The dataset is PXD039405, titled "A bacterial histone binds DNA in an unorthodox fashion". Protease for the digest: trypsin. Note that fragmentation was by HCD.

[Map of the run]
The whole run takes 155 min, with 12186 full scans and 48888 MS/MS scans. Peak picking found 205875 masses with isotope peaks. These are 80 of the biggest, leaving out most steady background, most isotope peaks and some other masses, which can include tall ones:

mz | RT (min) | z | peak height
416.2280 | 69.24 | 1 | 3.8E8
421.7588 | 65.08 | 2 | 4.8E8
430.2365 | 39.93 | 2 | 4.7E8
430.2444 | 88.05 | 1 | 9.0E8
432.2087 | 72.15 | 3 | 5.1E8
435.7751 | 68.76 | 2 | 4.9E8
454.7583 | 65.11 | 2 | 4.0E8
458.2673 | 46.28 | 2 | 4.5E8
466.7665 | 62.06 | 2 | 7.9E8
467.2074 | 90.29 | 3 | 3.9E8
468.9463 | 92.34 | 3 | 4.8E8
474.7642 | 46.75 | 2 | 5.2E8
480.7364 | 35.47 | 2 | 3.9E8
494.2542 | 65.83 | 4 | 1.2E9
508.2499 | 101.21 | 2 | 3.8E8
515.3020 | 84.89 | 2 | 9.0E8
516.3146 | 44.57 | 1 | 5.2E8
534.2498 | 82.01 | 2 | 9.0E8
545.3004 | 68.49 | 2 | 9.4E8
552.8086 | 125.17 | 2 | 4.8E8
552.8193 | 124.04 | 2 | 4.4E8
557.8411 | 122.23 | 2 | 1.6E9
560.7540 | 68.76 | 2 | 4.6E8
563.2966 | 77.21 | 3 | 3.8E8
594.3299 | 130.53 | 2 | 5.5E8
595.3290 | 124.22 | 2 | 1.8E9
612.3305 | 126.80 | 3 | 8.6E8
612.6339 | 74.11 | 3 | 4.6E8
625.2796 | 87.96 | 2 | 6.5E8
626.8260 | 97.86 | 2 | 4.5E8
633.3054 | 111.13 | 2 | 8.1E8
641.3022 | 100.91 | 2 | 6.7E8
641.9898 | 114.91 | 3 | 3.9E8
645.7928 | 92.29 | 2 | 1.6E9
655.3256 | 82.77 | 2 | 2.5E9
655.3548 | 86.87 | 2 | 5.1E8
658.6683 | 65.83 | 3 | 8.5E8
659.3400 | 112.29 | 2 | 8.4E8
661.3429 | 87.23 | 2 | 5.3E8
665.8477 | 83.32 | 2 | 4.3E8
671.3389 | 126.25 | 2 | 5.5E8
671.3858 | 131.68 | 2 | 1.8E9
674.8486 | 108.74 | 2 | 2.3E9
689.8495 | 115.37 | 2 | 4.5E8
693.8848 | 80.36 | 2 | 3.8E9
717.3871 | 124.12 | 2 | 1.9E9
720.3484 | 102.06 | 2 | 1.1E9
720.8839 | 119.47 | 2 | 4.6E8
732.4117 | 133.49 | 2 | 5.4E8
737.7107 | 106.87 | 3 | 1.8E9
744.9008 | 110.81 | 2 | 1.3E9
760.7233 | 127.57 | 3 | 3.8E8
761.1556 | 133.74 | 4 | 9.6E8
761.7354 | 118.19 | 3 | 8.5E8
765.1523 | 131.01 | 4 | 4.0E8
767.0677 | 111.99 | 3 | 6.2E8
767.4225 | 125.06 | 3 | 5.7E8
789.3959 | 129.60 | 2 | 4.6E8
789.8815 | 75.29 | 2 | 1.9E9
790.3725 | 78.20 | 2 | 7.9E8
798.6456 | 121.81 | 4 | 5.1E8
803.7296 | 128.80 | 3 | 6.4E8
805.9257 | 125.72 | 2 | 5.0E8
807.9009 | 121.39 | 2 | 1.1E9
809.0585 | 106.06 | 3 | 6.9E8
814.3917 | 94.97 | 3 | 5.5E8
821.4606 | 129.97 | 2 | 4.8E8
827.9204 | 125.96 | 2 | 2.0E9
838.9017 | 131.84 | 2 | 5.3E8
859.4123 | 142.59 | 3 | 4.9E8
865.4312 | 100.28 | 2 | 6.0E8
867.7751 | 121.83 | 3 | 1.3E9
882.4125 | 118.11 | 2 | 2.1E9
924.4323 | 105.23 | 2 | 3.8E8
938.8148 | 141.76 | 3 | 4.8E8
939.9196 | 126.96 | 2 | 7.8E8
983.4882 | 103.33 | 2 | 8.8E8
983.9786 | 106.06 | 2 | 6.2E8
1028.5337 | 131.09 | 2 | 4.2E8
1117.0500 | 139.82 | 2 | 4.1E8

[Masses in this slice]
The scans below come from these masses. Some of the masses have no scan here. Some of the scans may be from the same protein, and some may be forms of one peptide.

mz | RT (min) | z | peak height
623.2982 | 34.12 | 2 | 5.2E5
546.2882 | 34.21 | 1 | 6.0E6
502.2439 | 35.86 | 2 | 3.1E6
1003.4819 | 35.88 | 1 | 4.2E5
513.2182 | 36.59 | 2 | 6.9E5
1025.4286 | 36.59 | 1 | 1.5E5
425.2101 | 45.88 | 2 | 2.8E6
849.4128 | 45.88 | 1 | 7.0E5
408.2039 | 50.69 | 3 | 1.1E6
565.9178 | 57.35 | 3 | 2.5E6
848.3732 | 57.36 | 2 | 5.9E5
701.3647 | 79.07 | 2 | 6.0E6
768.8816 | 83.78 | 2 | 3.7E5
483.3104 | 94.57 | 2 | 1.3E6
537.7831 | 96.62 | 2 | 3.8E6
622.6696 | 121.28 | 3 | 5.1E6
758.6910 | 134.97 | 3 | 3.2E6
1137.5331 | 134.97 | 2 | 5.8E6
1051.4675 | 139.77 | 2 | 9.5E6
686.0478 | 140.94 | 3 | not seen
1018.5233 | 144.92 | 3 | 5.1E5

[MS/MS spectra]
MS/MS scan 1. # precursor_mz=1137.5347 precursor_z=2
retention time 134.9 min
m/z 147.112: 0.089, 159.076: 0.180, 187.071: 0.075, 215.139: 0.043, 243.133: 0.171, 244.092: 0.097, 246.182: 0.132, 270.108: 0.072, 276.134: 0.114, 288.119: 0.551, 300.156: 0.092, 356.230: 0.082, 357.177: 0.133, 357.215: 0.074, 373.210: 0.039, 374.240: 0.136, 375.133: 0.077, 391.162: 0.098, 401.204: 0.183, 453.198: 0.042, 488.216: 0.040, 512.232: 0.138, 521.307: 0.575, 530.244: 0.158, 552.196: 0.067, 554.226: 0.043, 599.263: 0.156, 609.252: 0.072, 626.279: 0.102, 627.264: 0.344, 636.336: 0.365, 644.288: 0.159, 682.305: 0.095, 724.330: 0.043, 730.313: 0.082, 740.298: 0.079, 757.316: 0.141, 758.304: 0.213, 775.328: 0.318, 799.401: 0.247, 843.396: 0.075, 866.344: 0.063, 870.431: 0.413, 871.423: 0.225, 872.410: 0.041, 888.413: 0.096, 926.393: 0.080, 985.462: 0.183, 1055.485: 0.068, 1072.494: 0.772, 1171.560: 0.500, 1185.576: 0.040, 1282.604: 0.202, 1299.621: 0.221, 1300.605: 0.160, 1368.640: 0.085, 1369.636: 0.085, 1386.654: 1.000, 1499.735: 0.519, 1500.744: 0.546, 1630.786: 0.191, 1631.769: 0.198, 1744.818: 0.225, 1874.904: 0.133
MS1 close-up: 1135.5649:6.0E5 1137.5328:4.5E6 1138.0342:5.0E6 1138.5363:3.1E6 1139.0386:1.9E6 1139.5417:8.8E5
ID: TGELENMLSQVSDAYDFQVK [99%]
Protein: General secretion pathway protein F (Bd1595, Q6MMN1)
Fragment annotation: y(12) at 1386.65; y(9) at 1072.49; y(4) at 521.31; b(3) at 288.12; y(13) isotope at 1500.74; y(13) at 1499.74; y(10) at 1171.56; y(7) at 870.43; y(5) at 636.34; b(6)-NH3 at 627.26; b(7) at 775.33; y(6) at 799.40; y(15) at 1744.82; y(11) at 1299.62; b(7)-NH3 at 758.30; y(11)-NH3 at 1282.60; y(14) at 1630.79; b(4) at 401.20; y(8) at 985.46; b(2) at 159.08; EL internal at 243.13; b(6) at 644.29; b(5) at 530.24; b(7)-H2O at 757.32; b(5)-H2O at 512.23; y(3) at 374.24; LEN internal at 357.18; y(2) at 246.18; FQ internal at 276.13; b(6)-H2O at 626.28; DFQ internal at 391.16; EN internal at 244.09; b(8) at 888.41; GEL internal at 300.16; y(1) at 147.11; y(12)-NH3 at 1369.64; y(12)-H2O at 1368.64; y(3)-H2O at 356.23; ENM internal at 375.13; GE internal at 187.07; y(3)-NH3 at 357.22; b(3)-H2O at 270.11; YDFQ internal at 554.23; EL-CO internal at 215.14; LENM internal at 488.22; a(4) at 373.21

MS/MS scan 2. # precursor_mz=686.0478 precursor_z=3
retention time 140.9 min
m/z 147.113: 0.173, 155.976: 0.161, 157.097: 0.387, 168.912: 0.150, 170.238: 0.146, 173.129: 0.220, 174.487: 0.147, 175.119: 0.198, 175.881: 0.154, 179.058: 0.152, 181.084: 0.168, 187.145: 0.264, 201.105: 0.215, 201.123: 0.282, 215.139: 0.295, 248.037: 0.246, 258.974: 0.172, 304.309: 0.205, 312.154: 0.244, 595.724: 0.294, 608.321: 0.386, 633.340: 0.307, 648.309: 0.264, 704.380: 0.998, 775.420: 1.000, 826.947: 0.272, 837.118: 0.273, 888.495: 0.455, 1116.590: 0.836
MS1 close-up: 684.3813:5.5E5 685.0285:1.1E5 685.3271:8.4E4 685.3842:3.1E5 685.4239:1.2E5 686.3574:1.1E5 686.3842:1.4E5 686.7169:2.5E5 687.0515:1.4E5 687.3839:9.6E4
ID: TLATLLNGGVPMLAAMDIVR [90%]
Protein: General secretion pathway protein F (Bd1595, Q6MMN1)
Fragment annotation: y(7) at 775.42; y(6) at 704.38; y(10) at 1116.59; y(8) at 888.50; GV internal at 157.10; y(5) at 633.34; b(2) at 215.14; y(16)-NH3++ at 826.95; a(2) at 187.15; y(1) at 175.12

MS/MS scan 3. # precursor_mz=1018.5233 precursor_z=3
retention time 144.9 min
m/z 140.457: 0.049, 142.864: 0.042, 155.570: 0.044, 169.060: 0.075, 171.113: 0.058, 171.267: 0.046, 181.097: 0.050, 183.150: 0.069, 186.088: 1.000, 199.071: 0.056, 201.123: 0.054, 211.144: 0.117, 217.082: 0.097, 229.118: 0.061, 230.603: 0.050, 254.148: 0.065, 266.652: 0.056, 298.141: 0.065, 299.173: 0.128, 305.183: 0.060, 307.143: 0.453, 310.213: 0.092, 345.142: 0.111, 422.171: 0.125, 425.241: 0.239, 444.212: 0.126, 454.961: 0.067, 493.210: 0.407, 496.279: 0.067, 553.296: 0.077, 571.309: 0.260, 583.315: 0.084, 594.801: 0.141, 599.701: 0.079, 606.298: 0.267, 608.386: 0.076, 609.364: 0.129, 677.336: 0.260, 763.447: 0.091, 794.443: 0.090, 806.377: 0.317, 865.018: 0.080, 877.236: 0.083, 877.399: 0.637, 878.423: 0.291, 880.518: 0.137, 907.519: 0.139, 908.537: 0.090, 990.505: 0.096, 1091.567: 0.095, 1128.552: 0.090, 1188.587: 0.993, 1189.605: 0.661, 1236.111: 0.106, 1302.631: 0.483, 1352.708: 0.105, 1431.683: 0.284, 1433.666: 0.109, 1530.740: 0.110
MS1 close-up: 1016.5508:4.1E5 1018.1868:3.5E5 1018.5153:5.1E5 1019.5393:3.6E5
ID: ANIPLVDALTAVSEQVENPTLAEALADC(+57.02)K selected as M+1 [99%]
Protein: General secretion pathway protein F (Bd1595, Q6MMN1)
Fragment annotation: b(2) at 186.09; y(11) at 1188.59; y(8) at 877.40; y(12) at 1302.63; y(2) at 307.14; y(4) at 493.21; y(7) at 806.38; y(13) at 1431.68; y(5) at 606.30; y(6) at 677.34; PLVD internal at 425.24; y(11)++ at 594.80; b(9) at 907.52; PLVDAL internal at 609.36; b(3) at 299.17; VSEQ internal at 444.21; y(3) at 422.17; IP internal at 211.14; SEQ internal at 345.14; y(14) at 1530.74; SE internal at 217.08; y(9) at 990.51; PLV internal at 310.21; b(8) at 794.44; b(6) at 608.39; b(2)-NH3 at 169.06; IP-CO internal at 183.15; PLVDA internal at 496.28; VE internal at 229.12; AV internal at 171.11; SE-H2O internal at 199.07; VE-CO internal at 201.12

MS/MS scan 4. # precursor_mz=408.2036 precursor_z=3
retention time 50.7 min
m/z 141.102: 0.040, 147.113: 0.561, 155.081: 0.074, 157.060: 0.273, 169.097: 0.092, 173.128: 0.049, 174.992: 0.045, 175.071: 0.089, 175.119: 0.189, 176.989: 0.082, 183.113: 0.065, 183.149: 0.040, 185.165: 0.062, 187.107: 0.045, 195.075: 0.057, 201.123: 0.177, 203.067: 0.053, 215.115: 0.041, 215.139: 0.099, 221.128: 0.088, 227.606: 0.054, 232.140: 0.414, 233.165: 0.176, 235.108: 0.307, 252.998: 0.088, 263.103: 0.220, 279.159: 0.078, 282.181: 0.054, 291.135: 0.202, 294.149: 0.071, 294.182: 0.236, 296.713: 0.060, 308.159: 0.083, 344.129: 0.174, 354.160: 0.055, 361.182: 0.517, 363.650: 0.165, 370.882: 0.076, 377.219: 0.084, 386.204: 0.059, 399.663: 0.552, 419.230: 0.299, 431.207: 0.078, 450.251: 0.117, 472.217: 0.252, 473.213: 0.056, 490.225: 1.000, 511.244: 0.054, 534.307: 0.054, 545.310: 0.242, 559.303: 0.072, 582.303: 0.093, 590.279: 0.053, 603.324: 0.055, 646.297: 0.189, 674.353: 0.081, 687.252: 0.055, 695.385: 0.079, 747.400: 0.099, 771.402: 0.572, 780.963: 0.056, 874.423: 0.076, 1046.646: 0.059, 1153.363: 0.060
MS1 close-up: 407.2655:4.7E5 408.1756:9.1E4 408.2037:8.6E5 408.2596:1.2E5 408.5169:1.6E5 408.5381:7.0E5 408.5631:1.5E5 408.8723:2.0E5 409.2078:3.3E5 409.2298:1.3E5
ID: unassigned

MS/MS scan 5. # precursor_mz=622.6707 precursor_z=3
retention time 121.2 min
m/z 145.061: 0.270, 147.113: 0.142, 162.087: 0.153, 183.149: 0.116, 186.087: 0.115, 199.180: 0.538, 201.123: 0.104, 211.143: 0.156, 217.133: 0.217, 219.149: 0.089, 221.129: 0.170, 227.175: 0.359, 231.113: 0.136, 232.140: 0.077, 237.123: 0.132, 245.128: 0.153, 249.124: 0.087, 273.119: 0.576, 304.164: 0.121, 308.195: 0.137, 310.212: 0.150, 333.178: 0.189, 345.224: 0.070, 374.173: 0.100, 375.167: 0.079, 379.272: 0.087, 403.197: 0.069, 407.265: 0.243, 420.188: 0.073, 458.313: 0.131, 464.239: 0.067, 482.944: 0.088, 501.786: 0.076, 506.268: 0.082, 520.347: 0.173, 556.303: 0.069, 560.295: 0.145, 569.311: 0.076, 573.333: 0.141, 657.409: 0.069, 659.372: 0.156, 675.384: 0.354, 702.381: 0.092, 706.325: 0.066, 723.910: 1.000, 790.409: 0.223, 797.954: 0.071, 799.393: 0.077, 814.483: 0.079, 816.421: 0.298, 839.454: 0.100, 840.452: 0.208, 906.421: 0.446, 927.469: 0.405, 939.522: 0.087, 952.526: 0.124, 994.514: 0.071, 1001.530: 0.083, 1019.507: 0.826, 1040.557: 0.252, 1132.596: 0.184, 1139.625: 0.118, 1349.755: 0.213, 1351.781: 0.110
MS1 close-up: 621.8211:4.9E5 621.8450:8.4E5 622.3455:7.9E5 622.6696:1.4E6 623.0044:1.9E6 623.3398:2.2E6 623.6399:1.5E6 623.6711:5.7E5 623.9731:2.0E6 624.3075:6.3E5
ID: SGQFPPIVIHMVNIGEK [99%]
Protein: General secretion pathway protein F (Bd1595, Q6MMN1)
Fragment annotation: y(13)++ at 723.91; b(3) at 273.12; y(8) at 927.47; y(12)++ at 675.38; b(2) at 145.06; y(9) at 1040.56; PPIV internal at 407.27; y(7) at 790.41; y(12) at 1349.76; y(3) at 333.18; PPIVI internal at 520.35; y(6) at 659.37; a(3) at 245.13; PIV internal at 310.21; y(1) at 147.11; PPI internal at 308.20; y(10) at 1139.63; b(9) at 939.52; b(4) at 420.19; PPIVIH internal at 657.41; y(8)++ at 464.24

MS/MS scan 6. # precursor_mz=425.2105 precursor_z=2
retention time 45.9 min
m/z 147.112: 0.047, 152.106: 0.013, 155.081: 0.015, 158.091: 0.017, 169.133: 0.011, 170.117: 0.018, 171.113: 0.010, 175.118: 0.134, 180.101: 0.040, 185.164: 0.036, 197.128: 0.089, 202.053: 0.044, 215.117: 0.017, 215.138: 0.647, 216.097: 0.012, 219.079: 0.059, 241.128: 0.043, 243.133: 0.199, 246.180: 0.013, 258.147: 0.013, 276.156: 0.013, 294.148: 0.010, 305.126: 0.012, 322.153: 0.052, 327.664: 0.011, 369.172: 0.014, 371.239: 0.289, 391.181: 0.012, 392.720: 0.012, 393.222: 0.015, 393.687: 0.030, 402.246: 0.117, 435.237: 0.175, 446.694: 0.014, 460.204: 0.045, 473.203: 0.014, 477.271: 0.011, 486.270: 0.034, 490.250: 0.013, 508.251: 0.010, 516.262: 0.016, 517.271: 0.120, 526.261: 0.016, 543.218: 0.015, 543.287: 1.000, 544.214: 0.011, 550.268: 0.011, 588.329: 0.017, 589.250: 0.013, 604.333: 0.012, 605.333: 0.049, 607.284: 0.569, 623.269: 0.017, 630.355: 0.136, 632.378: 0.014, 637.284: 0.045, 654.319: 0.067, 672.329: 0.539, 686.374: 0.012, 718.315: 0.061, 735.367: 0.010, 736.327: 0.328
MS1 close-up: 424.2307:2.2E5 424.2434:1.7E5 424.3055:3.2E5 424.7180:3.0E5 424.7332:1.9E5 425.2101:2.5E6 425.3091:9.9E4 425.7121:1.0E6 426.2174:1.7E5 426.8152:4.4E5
ID: LEGDLM(+15.99)R [99%]
Protein: Antigen 43 (flu, P39180, Escherichia coli)
Fragment annotation: y(5)-CH4SO at 543.29; a(2) at 215.14; y(5) at 607.28; y(6)-CH4SO at 672.33; y(6) at 736.33; y(3)-CH4SO at 371.24; b(2) at 243.13; y(3) at 435.24; y(1) at 175.12; y(6)-H2O at 718.32; y(2) at 322.15; y(1)-NH3 at 158.09; y(2)-NH3 at 305.13; y(4) at 550.27

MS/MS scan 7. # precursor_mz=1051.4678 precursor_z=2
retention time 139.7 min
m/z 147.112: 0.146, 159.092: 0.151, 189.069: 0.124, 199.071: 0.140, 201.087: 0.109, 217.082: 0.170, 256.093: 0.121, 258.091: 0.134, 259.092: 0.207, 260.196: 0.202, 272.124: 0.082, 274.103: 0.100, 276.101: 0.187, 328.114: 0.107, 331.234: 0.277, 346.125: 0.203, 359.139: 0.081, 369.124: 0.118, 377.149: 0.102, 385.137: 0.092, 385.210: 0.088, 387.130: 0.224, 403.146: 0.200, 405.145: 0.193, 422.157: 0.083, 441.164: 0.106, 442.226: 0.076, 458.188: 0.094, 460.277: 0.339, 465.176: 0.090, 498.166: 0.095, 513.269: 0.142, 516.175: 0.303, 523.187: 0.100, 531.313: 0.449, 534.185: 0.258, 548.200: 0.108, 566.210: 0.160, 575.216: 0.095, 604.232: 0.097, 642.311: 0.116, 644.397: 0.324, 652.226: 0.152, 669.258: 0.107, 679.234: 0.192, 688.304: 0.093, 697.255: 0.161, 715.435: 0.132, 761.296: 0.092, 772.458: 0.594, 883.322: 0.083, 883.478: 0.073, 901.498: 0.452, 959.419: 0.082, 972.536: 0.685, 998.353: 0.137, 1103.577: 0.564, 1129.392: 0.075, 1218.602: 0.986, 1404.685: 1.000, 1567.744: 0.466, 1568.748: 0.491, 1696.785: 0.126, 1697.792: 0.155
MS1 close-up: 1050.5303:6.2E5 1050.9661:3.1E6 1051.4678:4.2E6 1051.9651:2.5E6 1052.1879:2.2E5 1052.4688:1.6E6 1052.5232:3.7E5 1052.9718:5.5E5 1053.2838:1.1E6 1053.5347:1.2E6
ID: no reliable match

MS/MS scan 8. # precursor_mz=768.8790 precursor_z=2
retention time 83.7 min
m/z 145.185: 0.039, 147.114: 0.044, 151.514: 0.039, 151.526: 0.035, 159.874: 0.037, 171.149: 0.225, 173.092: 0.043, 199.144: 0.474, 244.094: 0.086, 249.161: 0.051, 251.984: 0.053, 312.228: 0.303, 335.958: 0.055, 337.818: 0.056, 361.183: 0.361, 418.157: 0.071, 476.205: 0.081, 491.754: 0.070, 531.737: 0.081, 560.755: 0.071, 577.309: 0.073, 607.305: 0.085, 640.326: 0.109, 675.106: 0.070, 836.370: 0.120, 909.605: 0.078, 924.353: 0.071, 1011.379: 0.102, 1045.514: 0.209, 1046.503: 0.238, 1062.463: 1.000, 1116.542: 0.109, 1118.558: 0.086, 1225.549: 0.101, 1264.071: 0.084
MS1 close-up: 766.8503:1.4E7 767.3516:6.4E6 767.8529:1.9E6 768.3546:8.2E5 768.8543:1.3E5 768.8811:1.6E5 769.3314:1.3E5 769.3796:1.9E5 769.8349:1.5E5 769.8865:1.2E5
ID: VVLYPEATSTN(+0.98)GER [85%]
Protein: Acyltransferase (Bd0348, Q6MQV6)
Fragment annotation: y(10) at 1062.46; b(2) at 199.14; y(3) at 361.18; b(3) at 312.23; a(2) at 171.15; y(8) at 836.37; y(10)++ at 531.74; y(4) at 476.21; AT internal at 173.09

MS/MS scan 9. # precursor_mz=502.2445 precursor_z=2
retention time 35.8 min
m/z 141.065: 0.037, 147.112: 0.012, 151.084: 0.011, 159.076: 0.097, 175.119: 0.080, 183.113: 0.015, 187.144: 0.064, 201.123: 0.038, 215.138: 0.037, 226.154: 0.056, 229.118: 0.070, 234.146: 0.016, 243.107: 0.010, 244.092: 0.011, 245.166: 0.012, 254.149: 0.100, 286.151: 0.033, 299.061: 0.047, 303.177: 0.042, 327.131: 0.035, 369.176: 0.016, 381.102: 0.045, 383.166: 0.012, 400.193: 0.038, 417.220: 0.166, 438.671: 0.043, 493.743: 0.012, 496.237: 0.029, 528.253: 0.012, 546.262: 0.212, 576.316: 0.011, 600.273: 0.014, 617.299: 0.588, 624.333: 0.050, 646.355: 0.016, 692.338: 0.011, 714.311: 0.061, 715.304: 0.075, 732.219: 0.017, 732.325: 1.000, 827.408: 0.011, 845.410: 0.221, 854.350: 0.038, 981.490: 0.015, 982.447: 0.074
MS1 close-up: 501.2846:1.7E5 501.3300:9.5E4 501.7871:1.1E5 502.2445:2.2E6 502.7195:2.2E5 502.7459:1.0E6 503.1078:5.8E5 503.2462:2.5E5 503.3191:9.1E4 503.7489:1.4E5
ID: GTIDAENQR [99%]
Protein: General secretion pathway protein F (Bd1595, Q6MMN1)
Fragment annotation: y(6) at 732.33; y(5) at 617.30; y(7) at 845.41; y(4) at 546.26; y(3) at 417.22; b(3)-H2O at 254.15; b(2) at 159.08; y(1) at 175.12; y(6)-NH3 at 715.30; ID internal at 229.12; TI-CO internal at 187.14; y(6)-H2O at 714.31; y(2) at 303.18; y(3)-NH3 at 400.19; ID-CO internal at 201.12; b(2)-H2O at 141.07; TI internal at 215.14; y(2)-NH3 at 286.15; b(4)-H2O at 369.18; y(5)-NH3 at 600.27; y(4)-H2O at 528.25; EN internal at 244.09; NQ internal at 243.11

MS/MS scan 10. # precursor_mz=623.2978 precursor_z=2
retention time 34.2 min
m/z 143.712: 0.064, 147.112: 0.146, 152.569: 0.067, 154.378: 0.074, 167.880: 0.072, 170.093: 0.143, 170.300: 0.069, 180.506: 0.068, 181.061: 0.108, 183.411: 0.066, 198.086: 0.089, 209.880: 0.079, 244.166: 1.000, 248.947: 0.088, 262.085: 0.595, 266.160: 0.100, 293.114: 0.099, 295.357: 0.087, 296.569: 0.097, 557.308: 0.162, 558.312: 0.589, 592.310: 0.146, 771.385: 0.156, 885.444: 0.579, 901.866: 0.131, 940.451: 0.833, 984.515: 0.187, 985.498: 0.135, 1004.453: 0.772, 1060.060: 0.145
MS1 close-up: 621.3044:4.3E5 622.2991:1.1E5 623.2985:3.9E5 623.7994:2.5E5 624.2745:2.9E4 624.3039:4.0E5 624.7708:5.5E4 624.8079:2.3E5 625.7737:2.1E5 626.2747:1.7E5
ID: NM(+15.99)VNEGSTLHK [90%]
Protein: General secretion pathway protein F (Bd1595, Q6MMN1)
Fragment annotation: b(2) at 262.09; y(8) at 885.44; y(9) at 984.52; y(7) at 771.39; y(1) at 147.11; y(2)-H2O at 266.16; b(2)-CH4SO at 198.09

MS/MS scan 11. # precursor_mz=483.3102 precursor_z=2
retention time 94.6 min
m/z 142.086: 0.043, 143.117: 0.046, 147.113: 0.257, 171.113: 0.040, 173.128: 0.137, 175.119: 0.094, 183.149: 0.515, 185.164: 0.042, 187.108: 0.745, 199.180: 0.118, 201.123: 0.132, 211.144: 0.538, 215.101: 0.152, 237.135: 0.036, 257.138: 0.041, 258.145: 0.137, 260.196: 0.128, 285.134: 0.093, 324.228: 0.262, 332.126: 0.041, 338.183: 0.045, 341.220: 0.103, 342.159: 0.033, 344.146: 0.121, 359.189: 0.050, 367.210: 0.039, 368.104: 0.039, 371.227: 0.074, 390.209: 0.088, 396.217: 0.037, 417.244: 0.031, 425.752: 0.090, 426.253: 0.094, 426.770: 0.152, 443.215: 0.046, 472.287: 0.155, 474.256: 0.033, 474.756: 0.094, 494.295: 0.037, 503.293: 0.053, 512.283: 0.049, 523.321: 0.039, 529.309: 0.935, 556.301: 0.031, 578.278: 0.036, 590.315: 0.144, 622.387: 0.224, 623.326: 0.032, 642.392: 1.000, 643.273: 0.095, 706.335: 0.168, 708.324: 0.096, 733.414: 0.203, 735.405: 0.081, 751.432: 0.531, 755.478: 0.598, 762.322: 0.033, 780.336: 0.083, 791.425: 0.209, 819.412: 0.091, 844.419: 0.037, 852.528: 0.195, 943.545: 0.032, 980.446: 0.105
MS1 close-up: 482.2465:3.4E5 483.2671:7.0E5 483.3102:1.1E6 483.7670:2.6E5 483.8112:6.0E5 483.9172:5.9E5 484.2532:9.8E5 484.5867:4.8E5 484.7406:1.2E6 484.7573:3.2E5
ID: LPLIGPTVR [99%]
Protein: General secretion pathway protein F (Bd1595, Q6MMN1)
Fragment annotation: y(6) at 642.39; y(5) at 529.31; y(7) at 755.48; b(2) at 211.14; a(2) at 183.15; b(3) at 324.23; y(8) at 852.53; y(4) at 472.29; y(8)++ at 426.77; TV-CO internal at 173.13; TV internal at 201.12; y(1) at 175.12; y(5)-NH3 at 512.28; IG-CO internal at 143.12; IG internal at 171.11

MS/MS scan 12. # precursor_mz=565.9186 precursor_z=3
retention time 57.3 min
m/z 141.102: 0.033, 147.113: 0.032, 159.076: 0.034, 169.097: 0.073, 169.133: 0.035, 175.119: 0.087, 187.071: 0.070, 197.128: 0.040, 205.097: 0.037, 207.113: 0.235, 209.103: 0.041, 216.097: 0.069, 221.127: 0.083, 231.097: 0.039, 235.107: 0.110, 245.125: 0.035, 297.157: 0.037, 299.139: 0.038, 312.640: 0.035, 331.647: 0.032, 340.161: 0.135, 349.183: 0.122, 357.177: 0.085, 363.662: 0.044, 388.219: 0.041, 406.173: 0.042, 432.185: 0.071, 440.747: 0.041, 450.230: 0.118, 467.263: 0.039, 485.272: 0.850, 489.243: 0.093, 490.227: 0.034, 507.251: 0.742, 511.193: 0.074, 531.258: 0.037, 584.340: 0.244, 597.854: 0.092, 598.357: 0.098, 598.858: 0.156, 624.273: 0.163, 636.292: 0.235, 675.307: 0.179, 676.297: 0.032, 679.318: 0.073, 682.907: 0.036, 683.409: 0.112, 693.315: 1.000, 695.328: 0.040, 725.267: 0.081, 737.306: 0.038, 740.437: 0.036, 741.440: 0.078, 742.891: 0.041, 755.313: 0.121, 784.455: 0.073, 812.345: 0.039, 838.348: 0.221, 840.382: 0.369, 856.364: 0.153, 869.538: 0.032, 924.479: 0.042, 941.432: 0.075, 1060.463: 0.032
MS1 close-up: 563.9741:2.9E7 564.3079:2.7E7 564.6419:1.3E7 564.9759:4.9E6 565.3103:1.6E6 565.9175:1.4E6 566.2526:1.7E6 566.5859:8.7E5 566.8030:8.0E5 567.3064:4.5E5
ID: LGSHNDMTFGEGTSSR [99%]
Protein: Antigen 43 (flu, P39180, Escherichia coli)
Fragment annotation: y(7) at 693.32; y(5) at 507.25; y(8) at 840.38; y(6) at 636.29; b(8)-H2O at 838.35; y(7)-H2O at 675.31; b(6) at 624.27; b(8) at 856.36; y(3) at 349.18; b(7) at 755.31; y(4) at 450.23; y(5)-H2O at 489.24; y(1) at 175.12; y(9) at 941.43; GE internal at 187.07; b(7)-H2O at 737.31; FG internal at 205.10; y(2)-NH3 at 245.13; b(6)++ at 312.64; y(5)-NH3 at 490.23; GT internal at 159.08

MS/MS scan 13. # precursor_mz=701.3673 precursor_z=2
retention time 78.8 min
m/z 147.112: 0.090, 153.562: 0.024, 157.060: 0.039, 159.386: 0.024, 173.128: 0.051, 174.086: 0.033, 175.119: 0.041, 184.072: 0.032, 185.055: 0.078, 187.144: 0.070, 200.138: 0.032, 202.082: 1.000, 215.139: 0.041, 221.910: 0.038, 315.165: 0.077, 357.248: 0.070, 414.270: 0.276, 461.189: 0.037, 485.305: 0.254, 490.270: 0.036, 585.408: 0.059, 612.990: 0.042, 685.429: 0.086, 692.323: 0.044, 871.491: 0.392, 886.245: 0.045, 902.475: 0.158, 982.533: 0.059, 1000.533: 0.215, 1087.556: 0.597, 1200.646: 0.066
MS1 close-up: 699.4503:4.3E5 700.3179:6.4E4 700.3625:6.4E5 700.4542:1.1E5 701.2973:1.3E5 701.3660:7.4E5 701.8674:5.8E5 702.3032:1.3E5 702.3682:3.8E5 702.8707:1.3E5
ID: SNISEGESIAGPLK [99%]
Protein: General secretion pathway protein F (Bd1595, Q6MMN1)
Fragment annotation: b(2) at 202.08; y(11) at 1087.56; y(9) at 871.49; y(4) at 414.27; y(5) at 485.31; y(10) at 1000.53; y(1) at 147.11; y(7) at 685.43; b(2)-NH3 at 185.06; b(3) at 315.17; y(3) at 357.25; y(12) at 1200.65; y(10)-H2O at 982.53; a(2) at 174.09; b(2)-H2O at 184.07

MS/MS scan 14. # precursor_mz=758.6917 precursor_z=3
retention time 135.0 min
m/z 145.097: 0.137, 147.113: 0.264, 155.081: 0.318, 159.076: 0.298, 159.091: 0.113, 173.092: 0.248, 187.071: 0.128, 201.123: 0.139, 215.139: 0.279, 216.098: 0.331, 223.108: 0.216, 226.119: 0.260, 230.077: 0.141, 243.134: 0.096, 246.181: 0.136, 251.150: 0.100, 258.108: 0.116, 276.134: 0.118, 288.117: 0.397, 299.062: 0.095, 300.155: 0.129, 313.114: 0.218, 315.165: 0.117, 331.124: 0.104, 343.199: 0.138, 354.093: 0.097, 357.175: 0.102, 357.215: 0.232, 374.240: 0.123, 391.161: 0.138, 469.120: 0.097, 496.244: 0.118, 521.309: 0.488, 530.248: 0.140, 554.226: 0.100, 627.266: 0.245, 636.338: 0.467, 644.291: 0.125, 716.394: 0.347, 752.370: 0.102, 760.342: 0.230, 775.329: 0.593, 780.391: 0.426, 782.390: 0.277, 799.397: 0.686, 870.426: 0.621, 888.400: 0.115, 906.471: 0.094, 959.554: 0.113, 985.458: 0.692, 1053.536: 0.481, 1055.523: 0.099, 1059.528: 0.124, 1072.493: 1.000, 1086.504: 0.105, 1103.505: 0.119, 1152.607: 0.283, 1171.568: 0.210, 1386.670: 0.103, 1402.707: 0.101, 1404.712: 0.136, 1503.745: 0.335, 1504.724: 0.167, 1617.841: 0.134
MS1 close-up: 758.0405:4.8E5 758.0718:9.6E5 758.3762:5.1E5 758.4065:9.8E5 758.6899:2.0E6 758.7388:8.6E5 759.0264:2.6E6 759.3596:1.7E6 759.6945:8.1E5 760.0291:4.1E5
The same neutral mass as scan 1, at another charge and at about the same time. Recurring here: scan 1's y(4), y(5), y(6), y(7), y(8), y(9), y(10) and y(12).
ID: TGELENMLSQVSDAYDFQVK [99%]
Protein: General secretion pathway protein F (Bd1595, Q6MMN1)
Fragment annotation: y(9) at 1072.49; y(8) at 985.46; y(6) at 799.40; y(7) at 870.43; b(7) at 775.33; y(4) at 521.31; y(5) at 636.34; b(3) at 288.12; SQ internal at 216.10; b(2) at 159.08; EL-CO internal at 215.14; y(1) at 147.11; b(6)-NH3 at 627.27; y(3)-NH3 at 357.22; y(10) at 1171.57; b(5) at 530.25; LS internal at 201.12; DFQ internal at 391.16; y(2) at 246.18; GEL internal at 300.16; GE internal at 187.07; b(6) at 644.29; y(3) at 374.24; b(10) at 1103.51; FQ internal at 276.13; SQV internal at 315.17; b(8) at 888.40; y(12) at 1386.67; LEN internal at 357.18; YDFQ internal at 554.23; EL internal at 243.13
Likely also present: ATAEGLILTSYVFNELMSGKK/3 at m/z 758.07, with b(2) at 173.09; y(8) at 906.47; y(9) at 1053.54; y(10) at 1152.61; y(12) at 1402.71; y(13) at 1503.75

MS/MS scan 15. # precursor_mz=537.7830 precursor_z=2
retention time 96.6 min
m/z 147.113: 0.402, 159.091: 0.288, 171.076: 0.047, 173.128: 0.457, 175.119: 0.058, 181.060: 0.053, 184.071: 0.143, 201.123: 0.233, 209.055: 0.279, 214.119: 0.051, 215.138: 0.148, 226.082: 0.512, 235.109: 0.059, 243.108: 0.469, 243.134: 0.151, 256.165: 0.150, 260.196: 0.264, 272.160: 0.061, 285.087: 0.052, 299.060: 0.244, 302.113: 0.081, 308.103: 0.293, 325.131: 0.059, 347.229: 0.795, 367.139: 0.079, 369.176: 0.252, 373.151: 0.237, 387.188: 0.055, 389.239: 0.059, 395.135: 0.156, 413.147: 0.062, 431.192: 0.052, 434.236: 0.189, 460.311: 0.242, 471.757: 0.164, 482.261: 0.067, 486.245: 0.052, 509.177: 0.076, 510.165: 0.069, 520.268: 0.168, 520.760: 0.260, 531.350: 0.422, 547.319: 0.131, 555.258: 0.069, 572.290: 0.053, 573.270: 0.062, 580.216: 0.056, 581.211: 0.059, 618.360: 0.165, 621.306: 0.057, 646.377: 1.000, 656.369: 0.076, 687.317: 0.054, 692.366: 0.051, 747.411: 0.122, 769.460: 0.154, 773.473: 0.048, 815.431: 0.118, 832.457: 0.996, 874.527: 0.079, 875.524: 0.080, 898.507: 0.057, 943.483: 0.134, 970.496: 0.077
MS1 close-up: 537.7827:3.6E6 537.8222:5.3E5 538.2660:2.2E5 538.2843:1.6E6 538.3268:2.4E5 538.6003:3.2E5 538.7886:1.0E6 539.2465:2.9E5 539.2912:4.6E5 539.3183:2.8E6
ID: NQWDAISLK [99%]
Protein: General secretion pathway protein F (Bd1595, Q6MMN1)
Fragment annotation: y(6) at 646.38; y(7) at 832.46; y(3) at 347.23; b(2)-NH3 at 226.08; b(2) at 243.11; IS-CO internal at 173.13; y(5) at 531.35; y(1) at 147.11; immonium W at 159.09; y(2) at 260.20; y(4) at 460.31; WDA internal at 373.15; IS internal at 201.12; y(8)-H2O++ at 471.76; y(8)-NH3 at 943.48; y(7)-NH3 at 815.43; WD internal at 302.11; AIS internal at 272.16; DAIS internal at 387.19

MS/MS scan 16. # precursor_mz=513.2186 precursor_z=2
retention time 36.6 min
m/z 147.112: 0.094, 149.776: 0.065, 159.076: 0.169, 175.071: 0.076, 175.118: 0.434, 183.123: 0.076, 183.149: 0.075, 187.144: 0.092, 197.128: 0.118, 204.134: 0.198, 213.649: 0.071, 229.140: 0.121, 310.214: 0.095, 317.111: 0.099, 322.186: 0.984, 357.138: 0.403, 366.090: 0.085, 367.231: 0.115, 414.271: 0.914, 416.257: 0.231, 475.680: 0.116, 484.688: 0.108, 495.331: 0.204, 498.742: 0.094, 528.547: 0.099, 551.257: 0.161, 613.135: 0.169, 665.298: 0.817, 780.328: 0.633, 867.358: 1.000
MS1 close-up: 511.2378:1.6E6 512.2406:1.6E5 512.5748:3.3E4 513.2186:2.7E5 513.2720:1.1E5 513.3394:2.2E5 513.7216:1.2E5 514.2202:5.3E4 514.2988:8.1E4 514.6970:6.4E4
ID: ASSDNNDFR [99%]
Protein: Antigen 43 (flu, P39180, Escherichia coli)
Fragment annotation: y(7) at 867.36; y(2) at 322.19; y(5) at 665.30; y(6) at 780.33; y(1) at 175.12; b(2) at 159.08; y(4) at 551.26; SDN internal at 317.11; SS internal at 175.07

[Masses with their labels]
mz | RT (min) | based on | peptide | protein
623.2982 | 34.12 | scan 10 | NM(+15.99)VNEGSTLHK | General secretion pathway protein F (Q6MMN1)
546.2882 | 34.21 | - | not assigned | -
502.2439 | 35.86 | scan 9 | GTIDAENQR | General secretion pathway protein F (Q6MMN1)
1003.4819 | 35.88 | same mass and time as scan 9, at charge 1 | GTIDAENQR | General secretion pathway protein F (Q6MMN1)
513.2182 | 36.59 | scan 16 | ASSDNNDFR | flu
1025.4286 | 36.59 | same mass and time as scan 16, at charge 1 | ASSDNNDFR | flu
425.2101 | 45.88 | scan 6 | LEGDLM(+15.99)R | flu
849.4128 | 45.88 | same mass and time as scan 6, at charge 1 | LEGDLM(+15.99)R | flu
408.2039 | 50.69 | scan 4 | not assigned | -
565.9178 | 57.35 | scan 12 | LGSHNDMTFGEGTSSR | flu
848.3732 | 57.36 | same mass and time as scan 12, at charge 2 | LGSHNDMTFGEGTSSR | flu
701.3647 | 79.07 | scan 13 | SNISEGESIAGPLK | General secretion pathway protein F (Q6MMN1)
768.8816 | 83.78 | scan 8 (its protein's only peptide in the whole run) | VVLYPEATSTN(+0.98)GER | Acyltransferase (Q6MQV6) (rests on one peptide)
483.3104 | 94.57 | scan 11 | LPLIGPTVR | General secretion pathway protein F (Q6MMN1)
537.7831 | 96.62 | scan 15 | NQWDAISLK | General secretion pathway protein F (Q6MMN1)
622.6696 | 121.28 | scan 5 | SGQFPPIVIHMVNIGEK | General secretion pathway protein F (Q6MMN1)
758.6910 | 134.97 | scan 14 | TGELENMLSQVSDAYDFQVK | General secretion pathway protein F (Q6MMN1)
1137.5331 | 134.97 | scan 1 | TGELENMLSQVSDAYDFQVK | General secretion pathway protein F (Q6MMN1)
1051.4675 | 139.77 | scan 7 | not assigned | -
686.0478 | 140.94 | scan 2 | TLATLLNGGVPMLAAMDIVR | General secretion pathway protein F (Q6MMN1)
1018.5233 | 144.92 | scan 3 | ANIPLVDALTAVSEQVENPTLAEALADC(+57.02)K selected as M+1 | General secretion pathway protein F (Q6MMN1)

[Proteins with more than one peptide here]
- Scans 1, 2, 3, 5, 9, 10, 11, 13, 14 and 15: 9 peptides of General secretion pathway protein F (Bd1595, Q6MMN1). These scans cover residues 18-26, 80-119, 250-267, 277-296, 313-326 and 328-364 of its 405 residues.
- Scans 6, 12 and 16: 3 peptides of Antigen 43 (flu, P39180, Escherichia coli). These scans cover residues 778-784, 853-861 and 924-939 of its 1039 residues.